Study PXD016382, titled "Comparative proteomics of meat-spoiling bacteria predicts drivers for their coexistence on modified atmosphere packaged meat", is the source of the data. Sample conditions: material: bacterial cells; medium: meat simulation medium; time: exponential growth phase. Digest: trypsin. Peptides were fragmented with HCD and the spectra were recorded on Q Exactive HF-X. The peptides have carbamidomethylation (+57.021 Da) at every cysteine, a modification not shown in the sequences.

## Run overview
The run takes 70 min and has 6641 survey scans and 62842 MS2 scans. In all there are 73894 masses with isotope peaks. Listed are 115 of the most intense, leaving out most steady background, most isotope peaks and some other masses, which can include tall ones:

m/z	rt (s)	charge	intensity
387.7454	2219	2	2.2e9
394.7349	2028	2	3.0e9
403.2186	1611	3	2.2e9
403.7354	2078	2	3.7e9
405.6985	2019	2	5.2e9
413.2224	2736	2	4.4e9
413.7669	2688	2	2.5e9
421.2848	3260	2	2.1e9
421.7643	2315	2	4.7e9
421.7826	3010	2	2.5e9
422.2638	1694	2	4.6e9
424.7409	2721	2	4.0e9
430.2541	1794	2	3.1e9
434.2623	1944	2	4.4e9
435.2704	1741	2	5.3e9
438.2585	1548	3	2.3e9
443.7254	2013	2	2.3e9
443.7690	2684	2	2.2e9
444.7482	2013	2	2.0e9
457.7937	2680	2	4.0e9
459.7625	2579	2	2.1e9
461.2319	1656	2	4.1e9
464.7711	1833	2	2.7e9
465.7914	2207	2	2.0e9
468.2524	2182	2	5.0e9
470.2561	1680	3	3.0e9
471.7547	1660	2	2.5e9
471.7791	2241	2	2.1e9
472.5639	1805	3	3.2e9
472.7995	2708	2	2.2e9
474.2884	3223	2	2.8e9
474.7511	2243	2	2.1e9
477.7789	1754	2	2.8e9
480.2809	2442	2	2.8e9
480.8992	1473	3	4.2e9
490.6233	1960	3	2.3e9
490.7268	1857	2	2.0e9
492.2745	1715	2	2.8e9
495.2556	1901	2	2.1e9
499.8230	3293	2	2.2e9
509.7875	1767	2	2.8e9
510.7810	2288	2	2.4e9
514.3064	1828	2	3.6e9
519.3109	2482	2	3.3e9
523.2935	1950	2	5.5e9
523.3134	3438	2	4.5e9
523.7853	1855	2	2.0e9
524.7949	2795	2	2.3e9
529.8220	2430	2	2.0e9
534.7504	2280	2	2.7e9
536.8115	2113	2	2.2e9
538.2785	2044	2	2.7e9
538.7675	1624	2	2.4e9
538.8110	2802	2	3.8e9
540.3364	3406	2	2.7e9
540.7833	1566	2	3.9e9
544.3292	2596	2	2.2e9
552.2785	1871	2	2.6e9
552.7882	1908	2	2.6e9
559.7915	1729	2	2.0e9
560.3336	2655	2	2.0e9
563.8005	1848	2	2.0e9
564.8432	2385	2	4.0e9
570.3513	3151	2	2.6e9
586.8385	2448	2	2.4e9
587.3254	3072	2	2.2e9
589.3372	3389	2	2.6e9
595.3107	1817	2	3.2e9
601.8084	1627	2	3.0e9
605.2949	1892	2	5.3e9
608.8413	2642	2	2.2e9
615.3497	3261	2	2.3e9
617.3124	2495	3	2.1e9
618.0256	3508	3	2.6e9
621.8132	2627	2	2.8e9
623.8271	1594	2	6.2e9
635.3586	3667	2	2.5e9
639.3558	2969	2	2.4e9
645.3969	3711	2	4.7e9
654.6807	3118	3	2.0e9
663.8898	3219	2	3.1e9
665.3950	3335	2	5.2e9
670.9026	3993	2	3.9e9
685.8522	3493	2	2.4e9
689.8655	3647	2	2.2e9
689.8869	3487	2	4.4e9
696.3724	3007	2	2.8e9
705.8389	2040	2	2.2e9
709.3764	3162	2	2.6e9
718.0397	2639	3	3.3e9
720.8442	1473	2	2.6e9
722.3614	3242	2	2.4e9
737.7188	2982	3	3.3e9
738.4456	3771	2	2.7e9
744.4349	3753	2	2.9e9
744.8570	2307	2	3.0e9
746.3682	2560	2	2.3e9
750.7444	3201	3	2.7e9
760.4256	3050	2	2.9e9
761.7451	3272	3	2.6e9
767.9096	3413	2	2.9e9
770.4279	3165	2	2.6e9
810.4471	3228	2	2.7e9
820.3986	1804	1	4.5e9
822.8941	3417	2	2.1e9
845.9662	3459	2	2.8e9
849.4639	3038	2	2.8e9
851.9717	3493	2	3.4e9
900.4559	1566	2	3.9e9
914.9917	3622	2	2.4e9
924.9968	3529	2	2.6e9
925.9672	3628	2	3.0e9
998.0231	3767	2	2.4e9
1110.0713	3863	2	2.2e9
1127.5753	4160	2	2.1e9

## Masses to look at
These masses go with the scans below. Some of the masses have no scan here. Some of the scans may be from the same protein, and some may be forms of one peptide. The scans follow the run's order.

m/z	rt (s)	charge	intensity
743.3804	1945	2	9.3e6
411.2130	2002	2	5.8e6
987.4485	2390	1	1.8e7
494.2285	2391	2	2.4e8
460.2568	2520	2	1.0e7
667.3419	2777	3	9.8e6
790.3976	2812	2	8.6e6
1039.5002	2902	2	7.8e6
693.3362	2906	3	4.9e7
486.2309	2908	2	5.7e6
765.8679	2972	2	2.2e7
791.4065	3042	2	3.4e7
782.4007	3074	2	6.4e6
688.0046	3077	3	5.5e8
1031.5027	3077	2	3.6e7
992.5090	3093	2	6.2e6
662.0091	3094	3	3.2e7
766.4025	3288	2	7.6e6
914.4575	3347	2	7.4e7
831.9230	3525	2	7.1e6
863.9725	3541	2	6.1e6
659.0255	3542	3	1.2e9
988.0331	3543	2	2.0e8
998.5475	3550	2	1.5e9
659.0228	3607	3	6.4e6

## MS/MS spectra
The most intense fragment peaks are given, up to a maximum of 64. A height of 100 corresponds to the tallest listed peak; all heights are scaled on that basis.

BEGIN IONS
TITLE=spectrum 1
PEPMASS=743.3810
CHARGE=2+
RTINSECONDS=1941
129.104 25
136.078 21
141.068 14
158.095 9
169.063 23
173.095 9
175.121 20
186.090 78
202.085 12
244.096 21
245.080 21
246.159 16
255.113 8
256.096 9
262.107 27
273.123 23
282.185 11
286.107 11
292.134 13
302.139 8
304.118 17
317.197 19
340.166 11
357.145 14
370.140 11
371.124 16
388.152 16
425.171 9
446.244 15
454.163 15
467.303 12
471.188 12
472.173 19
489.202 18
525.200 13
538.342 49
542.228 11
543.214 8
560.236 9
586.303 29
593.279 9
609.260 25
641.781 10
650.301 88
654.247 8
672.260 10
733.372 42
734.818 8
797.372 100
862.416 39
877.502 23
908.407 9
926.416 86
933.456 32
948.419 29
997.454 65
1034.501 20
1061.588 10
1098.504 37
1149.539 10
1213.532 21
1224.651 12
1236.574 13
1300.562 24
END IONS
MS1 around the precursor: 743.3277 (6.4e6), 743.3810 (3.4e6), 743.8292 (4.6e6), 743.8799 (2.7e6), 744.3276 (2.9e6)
Assignments:
b6: 538.342
y9: 948.419
y2: 262.107
y5: 609.260
b10: 877.502
y2-18: 244.096
immonium Y: 136.078
y2-17: 245.080
b13: 1224.651
b5: 467.303
b12: 1061.588
y3: 425.171
Candidate: AGKPLAPGANPSYQD (0.85)

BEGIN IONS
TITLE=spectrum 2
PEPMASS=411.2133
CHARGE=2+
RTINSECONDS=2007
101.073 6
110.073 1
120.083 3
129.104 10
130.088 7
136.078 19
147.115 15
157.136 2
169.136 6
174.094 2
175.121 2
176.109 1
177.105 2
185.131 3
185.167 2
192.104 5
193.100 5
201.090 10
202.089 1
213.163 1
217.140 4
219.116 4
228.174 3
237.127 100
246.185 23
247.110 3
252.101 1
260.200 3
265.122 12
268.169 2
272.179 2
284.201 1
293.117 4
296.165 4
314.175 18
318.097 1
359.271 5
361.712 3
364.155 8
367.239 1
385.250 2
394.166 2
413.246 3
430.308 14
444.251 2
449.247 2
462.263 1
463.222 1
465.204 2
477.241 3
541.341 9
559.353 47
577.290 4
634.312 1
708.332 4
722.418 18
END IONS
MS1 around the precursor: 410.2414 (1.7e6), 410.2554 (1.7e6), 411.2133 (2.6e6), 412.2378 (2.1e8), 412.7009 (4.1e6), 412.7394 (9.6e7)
Assignments:
y1: 147.115
y1-18: 129.104
y1-17: 130.088
y6: 708.332
y5: 577.290
a2: 217.140
y2: 260.200
y4-18: 444.251
y4: 462.263
Candidate: LMDSDLK (0.85)

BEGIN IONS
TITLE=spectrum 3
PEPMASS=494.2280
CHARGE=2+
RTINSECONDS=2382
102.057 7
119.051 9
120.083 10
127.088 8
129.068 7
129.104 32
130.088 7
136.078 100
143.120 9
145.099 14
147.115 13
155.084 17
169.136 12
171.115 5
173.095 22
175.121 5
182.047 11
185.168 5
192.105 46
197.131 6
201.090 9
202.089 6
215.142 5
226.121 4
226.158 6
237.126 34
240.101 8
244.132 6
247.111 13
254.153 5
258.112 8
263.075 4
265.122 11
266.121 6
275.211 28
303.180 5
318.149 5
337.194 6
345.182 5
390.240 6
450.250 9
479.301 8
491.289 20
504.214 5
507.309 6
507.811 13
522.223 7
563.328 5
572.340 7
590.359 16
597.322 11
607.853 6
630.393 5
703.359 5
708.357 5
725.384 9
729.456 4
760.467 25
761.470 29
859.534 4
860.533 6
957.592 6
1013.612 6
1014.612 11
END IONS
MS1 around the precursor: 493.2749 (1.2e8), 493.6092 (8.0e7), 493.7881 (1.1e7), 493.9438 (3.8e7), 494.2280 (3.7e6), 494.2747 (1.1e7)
Assignments:
y5: 597.322
immonium F: 120.083
y6: 725.384
y4: 450.250
y1: 175.121
y3: 303.180
y6-17: 708.357
b2: 263.075
Candidate: DM[+15.9949]QFFGAR (0.90)
Probable second peptide in the scan: YTAEGPVGLVTDKK, 3+, precursor 493.28. Ions: y1 147.115, b2 265.122, y2 275.211, y3 390.240, y4 491.289, b5 522.223, y5 590.359, y7 760.467, y8 859.534, y10 1013.612

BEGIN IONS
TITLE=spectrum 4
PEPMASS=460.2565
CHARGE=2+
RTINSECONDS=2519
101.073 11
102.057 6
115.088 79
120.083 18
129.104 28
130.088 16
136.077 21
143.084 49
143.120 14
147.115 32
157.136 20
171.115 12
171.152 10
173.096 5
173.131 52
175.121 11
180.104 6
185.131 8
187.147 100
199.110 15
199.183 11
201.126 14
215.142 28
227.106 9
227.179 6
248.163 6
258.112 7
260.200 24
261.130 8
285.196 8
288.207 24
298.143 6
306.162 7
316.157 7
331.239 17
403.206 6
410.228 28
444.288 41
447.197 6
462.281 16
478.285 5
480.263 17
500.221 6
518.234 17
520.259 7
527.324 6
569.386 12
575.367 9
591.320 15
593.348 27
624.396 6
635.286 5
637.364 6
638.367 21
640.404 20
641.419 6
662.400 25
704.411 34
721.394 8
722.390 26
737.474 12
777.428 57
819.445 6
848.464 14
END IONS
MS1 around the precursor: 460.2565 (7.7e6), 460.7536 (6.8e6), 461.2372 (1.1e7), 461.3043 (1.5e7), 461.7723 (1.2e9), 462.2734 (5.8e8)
Assignments:
a2: 115.088
y7: 777.428
b2: 143.084
y1: 147.115
y1-18: 129.104
y6: 662.400
y2: 260.200
y3: 331.239
y4: 462.281
y1-17: 130.088
y8: 848.464
y5: 575.367
DSL internal: 316.157
b3: 258.112
SLMA internal: 403.206
DSLM internal: 447.197
DSL-18 internal: 298.143
Candidate: AADSLMAIK (0.99)

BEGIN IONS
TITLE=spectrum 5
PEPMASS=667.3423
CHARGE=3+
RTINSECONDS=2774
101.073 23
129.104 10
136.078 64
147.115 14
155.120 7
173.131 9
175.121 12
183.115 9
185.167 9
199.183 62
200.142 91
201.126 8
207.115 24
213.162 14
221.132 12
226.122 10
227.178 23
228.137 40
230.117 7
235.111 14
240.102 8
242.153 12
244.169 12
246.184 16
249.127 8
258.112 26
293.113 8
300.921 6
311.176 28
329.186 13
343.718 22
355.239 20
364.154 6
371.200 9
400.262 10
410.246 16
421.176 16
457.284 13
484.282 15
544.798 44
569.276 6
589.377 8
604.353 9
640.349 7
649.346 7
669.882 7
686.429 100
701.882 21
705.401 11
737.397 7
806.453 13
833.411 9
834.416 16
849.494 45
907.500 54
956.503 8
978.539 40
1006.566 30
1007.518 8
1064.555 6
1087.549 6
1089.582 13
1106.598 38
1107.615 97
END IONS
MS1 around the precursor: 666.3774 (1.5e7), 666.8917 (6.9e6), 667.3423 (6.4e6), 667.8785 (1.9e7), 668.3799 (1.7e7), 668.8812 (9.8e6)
Assignments:
y3-17(2+): 200.142
immonium Y: 136.078
a2: 207.115
immonium Q: 101.073
y12(2+): 701.882
b2: 235.111
y1: 175.121
y13(2+): 737.397
y12-64(2+): 669.882
y9: 1064.555
Candidate: YAYEAPQLALM[+15.9949]DSDLKR (0.90)
Probable second peptide in the scan: NITVTTTFGPGVK, 2+, precursor 667.88. Ions: y1 147.115, b2 228.137, y2 246.184, b3 329.186, y4 400.262, y5 457.284, y6 604.353, y7 705.401, y8 806.453, y9 907.500, y10 1006.566, y11 1107.615

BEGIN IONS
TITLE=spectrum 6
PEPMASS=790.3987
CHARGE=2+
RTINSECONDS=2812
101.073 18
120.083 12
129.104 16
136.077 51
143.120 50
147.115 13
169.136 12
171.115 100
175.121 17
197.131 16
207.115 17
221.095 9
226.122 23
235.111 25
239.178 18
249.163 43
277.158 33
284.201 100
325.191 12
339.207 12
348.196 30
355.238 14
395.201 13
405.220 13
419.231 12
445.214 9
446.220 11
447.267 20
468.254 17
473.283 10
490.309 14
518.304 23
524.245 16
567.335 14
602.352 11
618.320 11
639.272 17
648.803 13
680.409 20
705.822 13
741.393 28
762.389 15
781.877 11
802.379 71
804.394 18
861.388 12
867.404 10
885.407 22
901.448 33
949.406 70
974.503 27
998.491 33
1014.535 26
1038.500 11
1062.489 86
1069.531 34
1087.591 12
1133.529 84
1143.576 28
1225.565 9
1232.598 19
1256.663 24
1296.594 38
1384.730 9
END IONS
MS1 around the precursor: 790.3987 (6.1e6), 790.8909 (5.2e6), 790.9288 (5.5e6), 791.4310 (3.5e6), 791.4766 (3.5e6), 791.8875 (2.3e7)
Assignments:
b2: 171.115
b3: 284.201
y10: 1062.489
y11: 1133.529
y9: 949.406
immonium Y: 136.077
a2: 143.120
LY-28 internal: 249.163
y12: 1296.594
y11-64: 1069.531
y10-64: 998.491
LY internal: 277.158
LYA internal: 348.196
YA internal: 235.111
b5: 518.304
y9-64: 885.407
b4: 447.267
y12-64: 1232.598
y5: 639.272
YA-28 internal: 207.115
y1-18: 129.104
y4: 524.245
a5: 490.309
y1: 147.115
y12(2+): 648.803
y3: 395.201
parent-17(2+): 781.877
YAIN[-17.0265] internal: 445.214
Candidate: AVLYAIN[-17.0265]GGVDEM[+15.9949]TK (0.70)

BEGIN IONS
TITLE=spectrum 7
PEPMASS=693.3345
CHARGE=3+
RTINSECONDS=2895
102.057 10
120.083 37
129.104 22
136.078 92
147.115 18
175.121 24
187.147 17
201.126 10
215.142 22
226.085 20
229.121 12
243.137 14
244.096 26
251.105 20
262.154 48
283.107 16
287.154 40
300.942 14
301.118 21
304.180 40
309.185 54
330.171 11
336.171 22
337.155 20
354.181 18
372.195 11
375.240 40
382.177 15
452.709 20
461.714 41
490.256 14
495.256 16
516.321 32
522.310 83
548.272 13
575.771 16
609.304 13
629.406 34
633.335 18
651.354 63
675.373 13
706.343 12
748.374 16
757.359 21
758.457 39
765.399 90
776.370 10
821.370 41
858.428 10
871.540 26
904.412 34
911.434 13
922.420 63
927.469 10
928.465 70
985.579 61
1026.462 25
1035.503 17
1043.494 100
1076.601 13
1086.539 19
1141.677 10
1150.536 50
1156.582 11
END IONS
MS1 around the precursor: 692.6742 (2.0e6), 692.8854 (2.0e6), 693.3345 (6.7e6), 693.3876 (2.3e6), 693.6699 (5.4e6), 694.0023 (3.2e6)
Assignments:
y8: 1043.494
immonium Y: 136.078
y6: 765.399
y4: 522.310
y7: 928.465
b8: 922.420
y5: 651.354
b10: 1150.536
y2: 262.154
b7: 821.370
b8(2+): 461.714
y3: 375.240
b2: 304.180
b2-17: 287.154
immonium F: 120.083
b8-18: 904.412
NE internal: 244.096
y8-17: 1026.462
y1: 175.121
TL internal: 215.142
y13-17(2+): 757.359
NE-18 internal: 226.085
b8-18(2+): 452.709
b10-64: 1086.539
TL-28 internal: 187.147
b9: 1035.503
b10(2+): 575.771
y6-17: 748.374
b4: 548.272
y7-17: 911.434
b6: 706.343
LD internal: 229.121
y9: 1156.582
DTL internal: 330.171
IS internal: 201.126
immonium E: 102.057
Candidate: FRPM[+15.9949]TGDTLDYNEFISR (0.99)

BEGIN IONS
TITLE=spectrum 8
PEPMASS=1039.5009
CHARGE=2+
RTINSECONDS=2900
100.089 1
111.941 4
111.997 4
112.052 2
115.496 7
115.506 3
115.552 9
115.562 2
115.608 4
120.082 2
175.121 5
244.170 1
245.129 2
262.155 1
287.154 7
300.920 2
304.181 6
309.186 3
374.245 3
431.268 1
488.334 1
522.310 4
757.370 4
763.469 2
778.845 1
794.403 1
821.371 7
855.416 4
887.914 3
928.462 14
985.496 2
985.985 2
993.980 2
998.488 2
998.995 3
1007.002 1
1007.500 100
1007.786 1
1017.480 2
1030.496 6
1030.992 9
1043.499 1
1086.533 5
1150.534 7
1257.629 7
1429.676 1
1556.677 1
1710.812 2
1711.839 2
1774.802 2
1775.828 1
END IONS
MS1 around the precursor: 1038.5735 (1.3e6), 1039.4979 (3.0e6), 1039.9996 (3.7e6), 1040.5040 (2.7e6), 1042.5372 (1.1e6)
Same neutral mass as scan 7, at another charge and at about the same time. Shared peaks include that scan's b2, b7, b10, y1, y2, y4, y7 and y8.
Assignments:
parent-64(2+): 1007.500
y7: 928.462
parent-17(2+): 1030.992
b7: 821.371
y10: 1257.629
b10: 1150.534
b2-17: 287.154
parent-18(2+): 1030.496
b2: 304.181
b10-64: 1086.533
y1: 175.121
y4: 522.310
b7-64: 757.370
y15(2+): 887.914
y15-64: 1710.812
immonium F: 120.082
y2-17: 245.129
y15: 1774.802
y12: 1429.676
y2: 262.155
b13(2+): 778.845
y8: 1043.499
b13: 1556.677
Candidate: FRPM[+15.9949]TGDTLDYNEFISR (0.99)

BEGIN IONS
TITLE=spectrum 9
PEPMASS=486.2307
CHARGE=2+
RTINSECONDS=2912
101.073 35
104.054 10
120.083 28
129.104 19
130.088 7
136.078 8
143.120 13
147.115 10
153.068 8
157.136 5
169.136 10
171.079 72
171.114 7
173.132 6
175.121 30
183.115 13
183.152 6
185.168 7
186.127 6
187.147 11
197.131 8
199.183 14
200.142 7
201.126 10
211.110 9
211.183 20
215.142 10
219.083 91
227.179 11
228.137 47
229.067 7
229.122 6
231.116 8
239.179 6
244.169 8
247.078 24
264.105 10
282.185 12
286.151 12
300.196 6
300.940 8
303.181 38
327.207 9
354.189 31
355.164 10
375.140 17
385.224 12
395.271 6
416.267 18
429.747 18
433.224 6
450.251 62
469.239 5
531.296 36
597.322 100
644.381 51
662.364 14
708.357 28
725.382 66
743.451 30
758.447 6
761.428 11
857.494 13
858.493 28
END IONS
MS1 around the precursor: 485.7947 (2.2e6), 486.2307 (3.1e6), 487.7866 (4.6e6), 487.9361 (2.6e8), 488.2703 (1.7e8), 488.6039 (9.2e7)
Against scan 3, this peptide measures about 15.99 Da lighter. Recurring here: scan 3's y1, y3, y4, y5 and y6. Shifted by that mass: scan 3's b2 to 247.078.
Assignments:
y5: 597.322
a2: 219.083
y6: 725.382
y4: 450.251
y3: 303.181
immonium Q: 101.073
y1: 175.121
immonium F: 120.083
y6-17: 708.357
b2: 247.078
b3: 375.140
immonium M: 104.054
b2-18: 229.067
y4-17: 433.224
Candidate: DMQFFGAR (0.99)
Probable second peptide in the scan: LNVLDLQR, 2+, precursor 485.79. Ions: b2 228.137, b3 327.207, y3 416.267, y4 531.296, y5 644.381, y6 743.451, y7 857.494

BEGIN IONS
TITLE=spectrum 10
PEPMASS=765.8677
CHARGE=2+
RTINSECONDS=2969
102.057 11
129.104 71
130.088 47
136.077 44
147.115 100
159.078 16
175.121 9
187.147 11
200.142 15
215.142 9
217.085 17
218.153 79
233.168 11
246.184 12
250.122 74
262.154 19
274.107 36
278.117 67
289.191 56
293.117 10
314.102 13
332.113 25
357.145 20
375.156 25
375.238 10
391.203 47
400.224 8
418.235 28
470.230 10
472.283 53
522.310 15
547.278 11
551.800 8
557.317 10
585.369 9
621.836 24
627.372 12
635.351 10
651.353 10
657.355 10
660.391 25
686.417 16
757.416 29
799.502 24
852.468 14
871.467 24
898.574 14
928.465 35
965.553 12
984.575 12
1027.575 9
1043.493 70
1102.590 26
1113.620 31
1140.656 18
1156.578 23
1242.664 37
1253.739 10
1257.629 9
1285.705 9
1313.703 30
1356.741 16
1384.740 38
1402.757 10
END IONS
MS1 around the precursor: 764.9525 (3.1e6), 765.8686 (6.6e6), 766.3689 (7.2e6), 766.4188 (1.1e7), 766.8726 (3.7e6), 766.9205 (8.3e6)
Against scan 7, the neutral mass is about 547.26 Da lighter. The peaks in common include scan 7's y1, y2, y3, y4, y5, y7, y8 and y9. Moved by the same mass: that scan's b6 to 159.078 (b2 here), b7 to 274.107 (b3 here), b8 to 375.156 (b4 here).
Assignments:
y8: 1043.493
immonium Y: 136.077
b3: 274.107
y7: 928.465
b4: 375.156
y9: 1156.578
b4-18: 357.145
y2: 262.154
b2: 159.078
y4: 522.310
immonium E: 102.057
y3: 375.238
y5: 651.353
b5-18: 470.230
y10: 1257.629
y1: 175.121
Candidate: TGDTLDYNEFISR (0.99)

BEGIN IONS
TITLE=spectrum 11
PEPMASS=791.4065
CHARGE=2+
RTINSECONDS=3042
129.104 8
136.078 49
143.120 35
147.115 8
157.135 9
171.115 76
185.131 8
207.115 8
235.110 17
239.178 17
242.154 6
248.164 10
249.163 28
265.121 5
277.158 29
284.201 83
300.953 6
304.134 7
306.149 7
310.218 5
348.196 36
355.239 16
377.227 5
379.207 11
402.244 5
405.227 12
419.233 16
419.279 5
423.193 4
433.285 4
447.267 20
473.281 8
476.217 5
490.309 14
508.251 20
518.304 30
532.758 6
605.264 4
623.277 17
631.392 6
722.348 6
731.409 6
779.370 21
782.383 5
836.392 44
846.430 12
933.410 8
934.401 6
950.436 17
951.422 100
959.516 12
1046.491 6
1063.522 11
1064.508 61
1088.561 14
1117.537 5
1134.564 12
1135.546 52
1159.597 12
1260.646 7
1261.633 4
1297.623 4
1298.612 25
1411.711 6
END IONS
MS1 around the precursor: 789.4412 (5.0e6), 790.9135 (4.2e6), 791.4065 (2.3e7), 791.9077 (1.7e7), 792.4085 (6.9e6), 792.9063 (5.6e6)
Assignments:
y9: 951.422
b3: 284.201
b2: 171.115
y10: 1064.508
y11: 1135.546
immonium Y: 136.078
y8: 836.392
LYA internal: 348.196
a2: 143.120
b5: 518.304
LY internal: 277.158
LY-28 internal: 249.163
y12: 1298.612
y7: 779.370
y4: 508.251
b4: 447.267
YA internal: 235.110
y5: 623.277
a5: 490.309
y3: 379.207
y2: 248.164
AI-28 internal: 157.135
AI internal: 185.131
y9-18: 933.410
YA-28 internal: 207.115
y1-18: 129.104
y1: 147.115
y9-17: 934.401
y10-18: 1046.491
y10(2+): 532.758
y6: 722.348
b6: 631.392
y9(2+): 476.217
y11-18: 1117.537
y5-18: 605.264
Candidate: AVLYAIN[+0.9840]GGVDEMTK (0.99)

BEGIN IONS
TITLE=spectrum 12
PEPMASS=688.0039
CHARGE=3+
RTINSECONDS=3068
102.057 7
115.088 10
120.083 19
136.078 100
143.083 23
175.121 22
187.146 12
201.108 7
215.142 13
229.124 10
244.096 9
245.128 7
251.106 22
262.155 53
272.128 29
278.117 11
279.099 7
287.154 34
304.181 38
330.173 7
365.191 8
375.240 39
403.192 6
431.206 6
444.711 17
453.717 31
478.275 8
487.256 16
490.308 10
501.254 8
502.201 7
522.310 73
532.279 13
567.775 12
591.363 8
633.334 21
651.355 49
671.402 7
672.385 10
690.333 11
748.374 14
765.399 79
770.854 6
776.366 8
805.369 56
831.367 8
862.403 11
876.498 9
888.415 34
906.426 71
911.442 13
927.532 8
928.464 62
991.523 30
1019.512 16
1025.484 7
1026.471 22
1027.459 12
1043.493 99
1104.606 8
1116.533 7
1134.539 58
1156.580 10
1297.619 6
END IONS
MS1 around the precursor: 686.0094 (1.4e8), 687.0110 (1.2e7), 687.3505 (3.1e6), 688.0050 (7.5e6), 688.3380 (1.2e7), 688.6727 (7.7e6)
Relative to scan 7, this peptide measures about 15.99 Da lighter. Shared peaks include scan 7's y2, y3, y4, y5, y6, y7, y8 and y9. Moved by the same mass, divided by the ion's charge: that scan's b4 to 532.279, b8 to 906.426, b8(2+) to 453.717, b9 to 1019.512, b10 to 1134.539.
Assignments:
immonium Y: 136.078
y8: 1043.493
y6: 765.399
y4: 522.310
b8: 906.426
y7: 928.464
b10: 1134.539
y2: 262.155
y5: 651.355
y3: 375.240
b2: 304.181
b2-17: 287.154
b8-18: 888.415
b8(2+): 453.717
a9: 991.523
y1: 175.121
y8-17: 1026.471
DY-28 internal: 251.106
immonium F: 120.083
b8-18(2+): 444.711
b9: 1019.512
y6-17: 748.374
TL internal: 215.142
b4: 532.279
y7-17: 911.442
TL-28 internal: 187.146
b10(2+): 567.775
YN internal: 278.117
y9: 1156.580
NE internal: 244.096
b9-18(2+): 501.254
PMTGD internal: 502.201
DTL internal: 330.173
y2-17: 245.128
y8-18: 1025.484
DY internal: 279.099
b10-18: 1116.533
immonium E: 102.057
b13(2+): 770.854
b7(2+): 403.192
Candidate: FRPMTGDTLDYNEFISR (0.99)

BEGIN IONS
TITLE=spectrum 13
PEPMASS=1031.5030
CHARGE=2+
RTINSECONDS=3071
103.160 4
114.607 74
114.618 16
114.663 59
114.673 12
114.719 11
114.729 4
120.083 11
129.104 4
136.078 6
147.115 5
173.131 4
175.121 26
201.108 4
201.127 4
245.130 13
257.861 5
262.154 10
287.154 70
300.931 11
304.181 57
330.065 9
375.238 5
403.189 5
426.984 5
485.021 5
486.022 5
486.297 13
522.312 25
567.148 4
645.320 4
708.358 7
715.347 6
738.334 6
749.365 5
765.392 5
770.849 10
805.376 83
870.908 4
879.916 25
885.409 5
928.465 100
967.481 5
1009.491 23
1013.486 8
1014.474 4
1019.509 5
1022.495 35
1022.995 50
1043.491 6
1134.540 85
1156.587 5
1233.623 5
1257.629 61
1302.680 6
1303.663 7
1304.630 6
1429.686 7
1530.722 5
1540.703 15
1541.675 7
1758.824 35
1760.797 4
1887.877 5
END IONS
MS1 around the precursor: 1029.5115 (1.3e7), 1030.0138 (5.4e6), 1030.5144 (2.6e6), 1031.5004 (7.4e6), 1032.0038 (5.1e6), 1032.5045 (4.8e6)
Same neutral mass as scan 12, in a different charge state and at about the same time. Shared peaks include that scan's y1, y2, y3, y4, y6, y7, y8 and y9.
Assignments:
y7: 928.465
b10: 1134.540
b7: 805.376
b2-17: 287.154
y10: 1257.629
b2: 304.181
parent-17(2+): 1022.995
parent-18(2+): 1022.495
y15: 1758.824
y1: 175.121
y4: 522.312
y15(2+): 879.916
b13: 1540.703
y2-17: 245.130
immonium F: 120.083
y2: 262.154
b13(2+): 770.849
y12: 1429.686
y8: 1043.491
y12(2+): 715.347
immonium Y: 136.078
b9: 1019.509
y6: 765.392
y9: 1156.587
y3: 375.238
y13: 1530.722
b16: 1887.877
y15-18(2+): 870.908
IS-28 internal: 173.131
IS internal: 201.127
Candidate: FRPMTGDTLDYNEFISR (0.99)

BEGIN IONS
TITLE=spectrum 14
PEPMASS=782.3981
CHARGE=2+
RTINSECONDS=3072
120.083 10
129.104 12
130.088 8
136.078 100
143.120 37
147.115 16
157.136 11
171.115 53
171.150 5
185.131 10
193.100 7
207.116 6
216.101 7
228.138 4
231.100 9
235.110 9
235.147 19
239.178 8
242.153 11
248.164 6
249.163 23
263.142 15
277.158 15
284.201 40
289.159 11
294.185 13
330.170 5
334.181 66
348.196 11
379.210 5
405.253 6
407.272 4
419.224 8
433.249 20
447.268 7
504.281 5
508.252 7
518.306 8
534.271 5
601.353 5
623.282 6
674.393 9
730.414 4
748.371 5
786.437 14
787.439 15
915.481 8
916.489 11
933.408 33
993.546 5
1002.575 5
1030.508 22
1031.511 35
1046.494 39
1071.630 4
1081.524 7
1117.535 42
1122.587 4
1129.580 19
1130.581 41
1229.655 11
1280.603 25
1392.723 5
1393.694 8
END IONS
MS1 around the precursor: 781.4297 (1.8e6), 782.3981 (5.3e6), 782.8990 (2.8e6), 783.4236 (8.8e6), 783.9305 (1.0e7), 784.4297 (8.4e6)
Compared with scan 11, this peptide measures about 18.02 Da lighter. Recurring here: that scan's b3, b4, b5, y1, y2, y3, y4 and y5. Moved by the same mass: scan 11's y9 to 933.408, y10 to 1046.494, y11 to 1117.535, y12 to 1280.603.
Assignments:
immonium Y: 136.078
b2: 171.115
y11: 1117.535
b3: 284.201
y10: 1046.494
a2: 143.120
y9: 933.408
y12: 1280.603
LY-28 internal: 249.163
y1: 147.115
LY internal: 277.158
y1-18: 129.104
LYA internal: 348.196
AI-28 internal: 157.136
AI internal: 185.131
YA internal: 235.110
y13: 1393.694
b5: 518.306
y1-17: 130.088
y4: 508.252
b4: 447.268
YA-28 internal: 207.116
y5: 623.282
y2: 248.164
y3: 379.210
Candidate: AVLYAIN[-17.0265]GGVDEMTK (0.70)

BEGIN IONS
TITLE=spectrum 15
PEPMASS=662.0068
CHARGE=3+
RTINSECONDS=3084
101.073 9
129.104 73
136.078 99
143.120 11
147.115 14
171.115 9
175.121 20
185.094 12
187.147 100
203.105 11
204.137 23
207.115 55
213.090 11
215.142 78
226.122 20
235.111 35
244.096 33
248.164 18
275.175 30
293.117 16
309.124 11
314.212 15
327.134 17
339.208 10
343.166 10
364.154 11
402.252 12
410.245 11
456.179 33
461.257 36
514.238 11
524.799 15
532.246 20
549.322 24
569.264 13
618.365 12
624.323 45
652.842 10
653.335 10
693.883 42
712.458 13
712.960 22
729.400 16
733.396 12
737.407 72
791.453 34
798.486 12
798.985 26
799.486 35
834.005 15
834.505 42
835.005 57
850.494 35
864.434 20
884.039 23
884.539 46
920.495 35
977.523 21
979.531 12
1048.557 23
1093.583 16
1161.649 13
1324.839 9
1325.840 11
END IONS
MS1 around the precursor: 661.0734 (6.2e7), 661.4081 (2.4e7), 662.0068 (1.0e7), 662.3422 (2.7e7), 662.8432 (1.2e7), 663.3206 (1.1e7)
Against scan 5, the neutral mass is about 16.01 Da lighter. Shared peaks include scan 5's b2 and y1. Shifted by that mass, divided by the ion's charge: scan 5's y9 to 1048.557, y12(2+) to 693.883, y13(2+) to 729.400.
Assignments:
immonium Y: 136.078
a2: 207.115
y12(2+): 693.883
b2: 235.111
y9: 1048.557
y8: 977.523
y7: 864.434
y1: 175.121
y13(2+): 729.400
y10: 1161.649
y5: 618.365
y6: 733.396
AYE internal: 364.154
APQL internal: 410.245
PQL internal: 339.208
immonium Q: 101.073
Candidate: YAYEAPQLALMDSDLKR (0.99)
Probable second peptide in the scan: ETNEILYWAGK, 2+, precursor 662.34. Ions: y1 147.115, y2 204.137, y3 275.175, y4 461.257, y5 624.323, y6 737.407, y7 850.494, y8 979.531, y9 1093.583

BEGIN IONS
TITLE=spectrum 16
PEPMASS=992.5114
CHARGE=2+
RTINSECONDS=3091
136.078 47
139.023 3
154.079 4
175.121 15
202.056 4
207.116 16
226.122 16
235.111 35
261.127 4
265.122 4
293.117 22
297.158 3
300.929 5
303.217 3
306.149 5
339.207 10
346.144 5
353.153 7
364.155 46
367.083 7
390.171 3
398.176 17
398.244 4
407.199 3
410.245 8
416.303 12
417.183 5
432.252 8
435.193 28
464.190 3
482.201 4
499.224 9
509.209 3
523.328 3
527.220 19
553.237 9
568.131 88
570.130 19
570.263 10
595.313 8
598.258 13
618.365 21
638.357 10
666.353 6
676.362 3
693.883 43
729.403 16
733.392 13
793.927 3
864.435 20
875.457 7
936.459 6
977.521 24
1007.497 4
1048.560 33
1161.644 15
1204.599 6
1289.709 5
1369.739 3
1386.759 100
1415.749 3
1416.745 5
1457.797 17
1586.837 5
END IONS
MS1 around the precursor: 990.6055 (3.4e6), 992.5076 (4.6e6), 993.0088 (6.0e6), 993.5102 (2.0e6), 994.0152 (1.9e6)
Same neutral mass as scan 15, in a different charge state and at about the same time. The peaks in common include scan 15's y5, y6, y7, y8, y9, y10, y12(2+) and y13(2+).
Assignments:
y12: 1386.759
immonium Y: 136.078
AYE internal: 364.155
y12(2+): 693.883
b2: 235.111
y9: 1048.560
AYEA internal: 435.193
y8: 977.521
YE internal: 293.117
y5: 618.365
y7: 864.435
b4: 527.220
b3: 398.176
y13: 1457.797
y13(2+): 729.403
PQ internal: 226.122
a2: 207.116
y10: 1161.644
y1: 175.121
b5: 598.258
y6: 733.392
y3: 416.303
PQL internal: 339.207
a5: 570.263
a4: 499.224
APQL internal: 410.245
y15(2+): 875.457
b8: 936.459
AYE-18 internal: 346.144
y14: 1586.837
y11: 1289.709
YE-28 internal: 265.122
b9: 1007.497
PQLAL internal: 523.328
y2: 303.217
b4-18: 509.209
y12-17: 1369.739
y14(2+): 793.927
APQ internal: 297.158
Candidate: YAYEAPQLALMDSDLKR (0.99)

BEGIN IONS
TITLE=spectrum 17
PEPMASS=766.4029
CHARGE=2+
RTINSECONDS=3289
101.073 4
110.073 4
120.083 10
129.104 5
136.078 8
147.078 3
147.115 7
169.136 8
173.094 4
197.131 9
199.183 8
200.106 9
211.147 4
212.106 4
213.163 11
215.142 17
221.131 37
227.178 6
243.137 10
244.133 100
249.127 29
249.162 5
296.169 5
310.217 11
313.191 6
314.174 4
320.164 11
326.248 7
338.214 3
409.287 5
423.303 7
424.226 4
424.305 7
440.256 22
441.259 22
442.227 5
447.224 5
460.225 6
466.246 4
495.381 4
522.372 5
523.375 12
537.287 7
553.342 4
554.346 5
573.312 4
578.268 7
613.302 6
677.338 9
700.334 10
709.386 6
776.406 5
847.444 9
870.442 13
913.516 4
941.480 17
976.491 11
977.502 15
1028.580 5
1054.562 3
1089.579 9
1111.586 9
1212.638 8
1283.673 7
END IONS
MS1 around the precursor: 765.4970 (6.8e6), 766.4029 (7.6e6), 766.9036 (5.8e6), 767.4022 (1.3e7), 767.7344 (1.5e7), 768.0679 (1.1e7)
Assignments:
a2: 221.131
b2: 249.127
y10: 941.480
y9: 870.442
b3: 320.164
immonium F: 120.083
y7: 700.334
y12: 1111.586
y13: 1212.638
y14: 1283.673
b5-18: 460.225
y6: 613.302
immonium H: 110.073
b6-18: 573.312
y11: 1054.562
Candidate: TFATGIAGISHAADSL (0.99)

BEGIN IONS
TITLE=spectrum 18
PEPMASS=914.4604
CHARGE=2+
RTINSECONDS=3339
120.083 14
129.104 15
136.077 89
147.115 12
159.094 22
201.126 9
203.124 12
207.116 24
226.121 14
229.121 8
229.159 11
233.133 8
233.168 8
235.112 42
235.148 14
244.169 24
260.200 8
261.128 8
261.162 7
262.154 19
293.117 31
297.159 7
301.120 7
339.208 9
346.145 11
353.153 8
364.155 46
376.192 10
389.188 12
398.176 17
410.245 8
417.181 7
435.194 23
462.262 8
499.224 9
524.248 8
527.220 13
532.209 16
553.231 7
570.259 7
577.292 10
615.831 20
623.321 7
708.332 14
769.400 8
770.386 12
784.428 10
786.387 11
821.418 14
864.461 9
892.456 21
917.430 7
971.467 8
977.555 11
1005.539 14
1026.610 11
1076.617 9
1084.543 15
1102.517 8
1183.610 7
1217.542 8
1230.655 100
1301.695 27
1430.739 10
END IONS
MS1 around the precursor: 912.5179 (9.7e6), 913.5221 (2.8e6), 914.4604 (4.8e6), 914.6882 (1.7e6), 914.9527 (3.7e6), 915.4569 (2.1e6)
Against scan 15, this peptide measures about 156.09 Da lighter. Recurring here: scan 15's b2. Moved by the same mass: that scan's y5 to 462.262 (y4 here), y6 to 577.292 (y5 here), y7 to 708.332 (y6 here), y8 to 821.418 (y7 here), y9 to 892.456 (y8 here).
Assignments:
y11: 1230.655
immonium Y: 136.077
AYE internal: 364.155
b2: 235.112
YE internal: 293.117
y12: 1301.695
a2: 207.116
AYEA internal: 435.194
y8: 892.456
y11(2+): 615.831
b3: 398.176
y1-18: 129.104
PQ internal: 226.121
y6: 708.332
y7: 821.418
y9: 1005.539
b4: 527.220
y1: 147.115
AYE-18 internal: 346.145
y5: 577.292
y13: 1430.739
a4: 499.224
PQL internal: 339.208
DL-28 internal: 201.126
APQL internal: 410.245
y2: 260.200
y4: 462.262
DL internal: 229.121
APQ internal: 297.159
Candidate: YAYEAPQLALMDSDLK (0.99)
Probable second peptide in the scan: DVGQLHGGIATYGKDPEVQGDLWDGQMYVFDSR, 4+, precursor 914.19. Ions: y2 262.154, y5 623.321, y6 786.387, y7 917.430, y9 1102.517, y10 1217.542

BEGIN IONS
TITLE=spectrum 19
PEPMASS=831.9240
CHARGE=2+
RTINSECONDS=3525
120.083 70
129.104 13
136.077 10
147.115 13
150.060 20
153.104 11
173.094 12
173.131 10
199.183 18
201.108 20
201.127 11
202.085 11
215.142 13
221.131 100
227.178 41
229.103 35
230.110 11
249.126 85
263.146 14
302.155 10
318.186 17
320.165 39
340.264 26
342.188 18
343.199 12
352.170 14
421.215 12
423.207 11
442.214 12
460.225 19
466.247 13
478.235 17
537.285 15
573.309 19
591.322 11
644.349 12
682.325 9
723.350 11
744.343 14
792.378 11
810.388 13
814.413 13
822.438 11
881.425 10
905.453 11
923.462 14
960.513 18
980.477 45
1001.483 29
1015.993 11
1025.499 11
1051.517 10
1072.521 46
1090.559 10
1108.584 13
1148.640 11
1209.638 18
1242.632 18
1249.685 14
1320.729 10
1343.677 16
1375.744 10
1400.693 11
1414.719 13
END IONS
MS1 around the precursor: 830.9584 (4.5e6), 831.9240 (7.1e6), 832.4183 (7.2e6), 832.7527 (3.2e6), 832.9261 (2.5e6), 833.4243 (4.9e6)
Compared with scan 17, the neutral mass is about 131.04 Da heavier. The peaks in common include scan 17's b2 and b3. Moved by the same mass: scan 17's y6 to 744.343 (y7 here), y9 to 1001.483 (y10 here), y10 to 1072.521 (y11 here), y12 to 1242.632 (y13 here), y13 to 1343.677 (y14 here).
Assignments:
a2: 221.131
b2: 249.126
immonium F: 120.083
y11: 1072.521
b3: 320.165
y10: 1001.483
y1: 150.060
b6-18: 573.309
b5-18: 460.225
y13: 1242.632
b5: 478.235
y14: 1343.677
y2: 263.146
y7: 744.343
y15: 1414.719
b4: 421.215
AT internal: 173.094
b7-18: 644.349
b15: 1400.693
b6: 591.322
IS internal: 201.127
b3-18: 302.155
IS-28 internal: 173.131
Candidate: TFATGIAGISHAADSLM (0.99)

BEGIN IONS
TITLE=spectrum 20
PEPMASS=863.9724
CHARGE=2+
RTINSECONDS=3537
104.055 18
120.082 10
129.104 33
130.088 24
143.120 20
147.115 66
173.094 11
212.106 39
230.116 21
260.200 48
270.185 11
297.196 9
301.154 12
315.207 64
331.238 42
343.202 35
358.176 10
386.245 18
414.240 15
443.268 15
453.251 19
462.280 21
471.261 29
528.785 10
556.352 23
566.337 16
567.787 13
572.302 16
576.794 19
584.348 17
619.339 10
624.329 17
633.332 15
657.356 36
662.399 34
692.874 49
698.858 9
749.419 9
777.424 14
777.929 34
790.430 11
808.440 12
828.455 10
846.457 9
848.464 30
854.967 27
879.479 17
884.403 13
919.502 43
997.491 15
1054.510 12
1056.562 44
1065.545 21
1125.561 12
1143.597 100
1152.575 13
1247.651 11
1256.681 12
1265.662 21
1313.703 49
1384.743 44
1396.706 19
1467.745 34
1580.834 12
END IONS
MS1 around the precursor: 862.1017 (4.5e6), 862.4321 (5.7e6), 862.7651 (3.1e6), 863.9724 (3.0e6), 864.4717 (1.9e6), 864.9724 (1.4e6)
Compared with scan 4, this peptide measures about 807.43 Da heavier. The peaks in common include that scan's y1, y2, y3, y4, y6, y7 and y8. Moved by the same mass: scan 4's b3 to 1065.545 (b12 here).
Assignments:
y11: 1143.597
y1: 147.115
a4: 315.207
y13: 1313.703
y14(2+): 692.874
y2: 260.200
y10: 1056.562
y14: 1384.743
y9: 919.502
y3: 331.238
b3-18: 212.106
y13(2+): 657.356
b4: 343.202
y16(2+): 777.929
y6: 662.399
b16: 1467.745
y1-18: 129.104
y8: 848.464
b6: 471.261
parent-18(2+): 854.967
y1-17: 130.088
a7: 556.352
b12: 1065.545
b3: 230.116
y4: 462.280
b14: 1265.662
b15: 1396.706
b13(2+): 576.794
b6-18: 453.251
a5: 386.245
immonium M: 104.055
b10: 879.479
b7: 584.348
b14-18(2+): 624.329
y11(2+): 572.302
b7-18: 566.337
b5: 414.240
a6: 443.268
b14(2+): 633.332
y7: 777.424
b13-18(2+): 567.787
b13: 1152.575
b9: 808.440
y12: 1256.681
b17: 1580.834
b14-18: 1247.651
b2: 173.094
b9-18: 790.430
y10(2+): 528.785
y17(2+): 828.455
b15(2+): 698.858
y15(2+): 749.419
Candidate: ATGIAGISHAADSLMAIK (0.99)

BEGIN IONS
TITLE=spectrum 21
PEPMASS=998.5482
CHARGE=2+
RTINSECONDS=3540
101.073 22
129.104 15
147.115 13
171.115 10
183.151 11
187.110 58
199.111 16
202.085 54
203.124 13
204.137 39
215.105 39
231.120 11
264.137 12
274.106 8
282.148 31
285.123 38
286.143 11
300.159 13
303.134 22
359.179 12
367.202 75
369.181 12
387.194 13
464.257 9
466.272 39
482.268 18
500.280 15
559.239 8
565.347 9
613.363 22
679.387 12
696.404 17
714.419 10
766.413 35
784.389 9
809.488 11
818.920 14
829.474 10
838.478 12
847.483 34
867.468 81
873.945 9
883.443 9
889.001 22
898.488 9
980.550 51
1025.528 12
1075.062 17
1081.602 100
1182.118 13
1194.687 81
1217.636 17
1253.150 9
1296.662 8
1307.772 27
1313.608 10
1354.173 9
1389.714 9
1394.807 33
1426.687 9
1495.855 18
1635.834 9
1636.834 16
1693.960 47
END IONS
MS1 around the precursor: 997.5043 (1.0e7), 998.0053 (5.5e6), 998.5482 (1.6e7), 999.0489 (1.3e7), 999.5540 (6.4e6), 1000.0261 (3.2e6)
Assignments:
y10: 1081.602
y11: 1194.687
y8: 867.468
y3: 367.202
y2-17: 187.110
b2: 202.085
y9: 980.550
y16: 1693.960
y2: 204.137
y4: 466.272
b3-18: 285.123
y7: 766.413
y16(2+): 847.483
y13: 1394.807
TPT-18 internal: 282.148
y12: 1307.772
PTTSLL internal: 613.363
b3: 303.134
y17-18(2+): 889.001
y14: 1495.855
y9-17(2+): 482.268
TP internal: 199.111
PTTSL internal: 500.280
y1-18: 129.104
y1: 147.115
TPT internal: 300.159
STPT internal: 387.194
y6: 679.387
y16-18(2+): 838.478
STP internal: 286.143
TP-28 internal: 171.115
b8-18: 784.389
y5: 565.347
Candidate: NSTPTTSLLTITSNVVYGK (0.99)

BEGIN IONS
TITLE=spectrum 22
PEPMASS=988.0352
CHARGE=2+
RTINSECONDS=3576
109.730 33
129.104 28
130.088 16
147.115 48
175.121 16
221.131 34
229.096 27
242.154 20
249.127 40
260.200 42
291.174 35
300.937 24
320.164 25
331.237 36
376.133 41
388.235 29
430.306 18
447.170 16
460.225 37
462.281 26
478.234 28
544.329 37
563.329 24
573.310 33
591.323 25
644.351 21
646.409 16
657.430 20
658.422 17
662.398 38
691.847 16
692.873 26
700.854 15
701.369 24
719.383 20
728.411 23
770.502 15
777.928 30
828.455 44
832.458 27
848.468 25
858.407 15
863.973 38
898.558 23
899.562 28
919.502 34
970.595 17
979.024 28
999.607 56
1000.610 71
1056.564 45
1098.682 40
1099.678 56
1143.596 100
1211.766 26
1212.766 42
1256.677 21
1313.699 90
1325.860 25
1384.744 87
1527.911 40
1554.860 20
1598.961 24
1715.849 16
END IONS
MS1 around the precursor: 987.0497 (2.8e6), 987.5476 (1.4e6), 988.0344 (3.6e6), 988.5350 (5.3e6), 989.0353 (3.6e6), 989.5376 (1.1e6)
Against scan 20, this peptide measures about 248.13 Da heavier. The peaks in common include scan 20's y8, y11, y12, y13, y14, y14(2+), y16(2+) and y17(2+). Moved by the same mass: scan 20's b3 to 478.234 (b5 here), b4 to 591.323 (b6 here), b6 to 719.383 (b8 here), b7 to 832.458 (b9 here), b9 to 1056.564 (b11 here).
Assignments:
y11: 1143.596
y13: 1313.699
y14: 1384.744
y1: 147.115
b11: 1056.564
y17(2+): 828.455
y2: 260.200
b2: 249.127
y18(2+): 863.973
y6: 662.398
b5-18: 460.225
y3: 331.237
b10: 919.502
a2: 221.131
b6-18: 573.310
y16(2+): 777.928
y1-18: 129.104
parent-18(2+): 979.024
b5: 478.234
b9: 832.458
y14(2+): 692.873
y4: 462.281
b6: 591.323
y8: 848.468
b3: 320.164
a6: 563.329
b8-18: 701.369
y12: 1256.677
b7-18: 644.351
y16: 1554.860
GIA internal: 242.154
b8: 719.383
b18: 1715.849
y1-17: 130.088
b15-18(2+): 691.847
b15(2+): 700.854
Candidate: TFATGIAGISHAADSLMAIK (0.99)
Probable second peptide in the scan: NNM[+15.9949]ANSLLVTGAILGVNVR, 2+, precursor 986.55. Ions: y1 175.121, b2 229.096, b3 376.133, y3 388.235, b4 447.170, y5 544.329, y7 770.502, y9 898.558, y10 999.607, y11 1098.682, y12 1211.766

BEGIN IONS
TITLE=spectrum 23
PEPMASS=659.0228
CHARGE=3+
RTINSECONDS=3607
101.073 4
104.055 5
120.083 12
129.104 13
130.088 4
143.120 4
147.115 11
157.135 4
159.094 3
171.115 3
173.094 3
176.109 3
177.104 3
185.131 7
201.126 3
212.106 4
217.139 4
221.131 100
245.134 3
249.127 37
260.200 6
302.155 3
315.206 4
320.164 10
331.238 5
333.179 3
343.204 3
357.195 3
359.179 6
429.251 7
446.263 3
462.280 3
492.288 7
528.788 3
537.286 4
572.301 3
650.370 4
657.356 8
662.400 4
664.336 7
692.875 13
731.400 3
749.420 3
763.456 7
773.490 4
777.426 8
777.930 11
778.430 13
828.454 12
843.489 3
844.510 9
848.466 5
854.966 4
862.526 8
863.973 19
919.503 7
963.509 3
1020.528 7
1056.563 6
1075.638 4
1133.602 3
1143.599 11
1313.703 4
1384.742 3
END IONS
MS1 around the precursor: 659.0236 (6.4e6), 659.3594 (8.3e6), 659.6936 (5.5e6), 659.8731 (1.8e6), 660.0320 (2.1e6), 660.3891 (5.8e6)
Same neutral mass as scan 22, in a different charge state. Recurring here: scan 22's y8, y11, y13, y14, y14(2+), y16(2+), y17(2+) and y18(2+).
Assignments:
a2: 221.131
b2: 249.127
y18(2+): 863.973
y14(2+): 692.875
y16(2+) M+1: 778.430
y1-18: 129.104
immonium F: 120.083
y17(2+): 828.454
y16(2+): 777.930
y11: 1143.599
y1: 147.115
b3: 320.164
y13(2+): 657.356
y7: 777.426
b10: 919.503
IA internal: 185.131
y2: 260.200
b11: 1056.563
immonium M: 104.055
y8: 848.466
y3: 331.238
y6: 662.400
y1-17: 130.088
y18-18(2+): 854.966
IA-28 internal: 157.135
LM-28 internal: 217.139
y13: 1313.703
GI-28 internal: 143.120
ATGI internal: 343.204
y11(2+): 572.301
b11(2+): 528.788
y14: 1384.742
IS internal: 201.126
b3-18: 302.155
y4: 462.280
y15(2+): 749.420
LM internal: 245.134
AT internal: 173.094
GI internal: 171.115
Candidate: TFATGIAGISHAADSLMAIK (0.99)

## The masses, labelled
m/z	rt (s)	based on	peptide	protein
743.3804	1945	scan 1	AGKPLAPGANPSYQD	pflB
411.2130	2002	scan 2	LMDSDLK	pflB
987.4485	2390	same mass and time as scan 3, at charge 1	DM[+15.9949]QFFGAR	pflB
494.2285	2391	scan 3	DM[+15.9949]QFFGAR	pflB
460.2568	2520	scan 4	AADSLMAIK	pflB
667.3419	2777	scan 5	YAYEAPQLALM[+15.9949]DSDLKR	pflB
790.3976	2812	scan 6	AVLYAIN[-17.0265]GGVDEM[+15.9949]TK (uncertain)	pflB, if the peptide is right
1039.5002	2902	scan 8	FRPM[+15.9949]TGDTLDYNEFISR	pflB
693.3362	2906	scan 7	FRPM[+15.9949]TGDTLDYNEFISR	pflB
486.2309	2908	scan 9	DMQFFGAR	pflB
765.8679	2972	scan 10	TGDTLDYNEFISR	pflB
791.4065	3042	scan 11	AVLYAIN[+0.9840]GGVDEMTK	pflB
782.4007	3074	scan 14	AVLYAIN[-17.0265]GGVDEMTK (uncertain)	pflB, if the peptide is right
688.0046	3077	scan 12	FRPMTGDTLDYNEFISR	pflB
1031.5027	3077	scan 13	FRPMTGDTLDYNEFISR	pflB
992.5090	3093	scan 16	YAYEAPQLALMDSDLKR	pflB
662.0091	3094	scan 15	YAYEAPQLALMDSDLKR	pflB
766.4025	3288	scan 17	TFATGIAGISHAADSL	pflB
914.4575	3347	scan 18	YAYEAPQLALMDSDLK	pflB
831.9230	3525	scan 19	TFATGIAGISHAADSLM	pflB
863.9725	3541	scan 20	ATGIAGISHAADSLMAIK	pflB
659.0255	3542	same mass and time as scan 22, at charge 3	TFATGIAGISHAADSLMAIK	pflB
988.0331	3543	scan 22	TFATGIAGISHAADSLMAIK	pflB
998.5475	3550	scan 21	NSTPTTSLLTITSNVVYGK	pflB
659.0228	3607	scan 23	TFATGIAGISHAADSLMAIK	pflB

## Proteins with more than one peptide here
- Scans 1, 2, 3, 4, 5, 7, 8, 9, 10, 11, 12, 13, 15, 16, 17, 18, 19, 20, 21, 22 and 23: 14 peptides of Formate acetyltransferase (pflB, A0AAW9KBM5). These scans cover residues 417-424, 430-444, 451-467, 493-529, 585-603 and 614-628 of its 748 residues. Scans 6 and 14 may belong here too.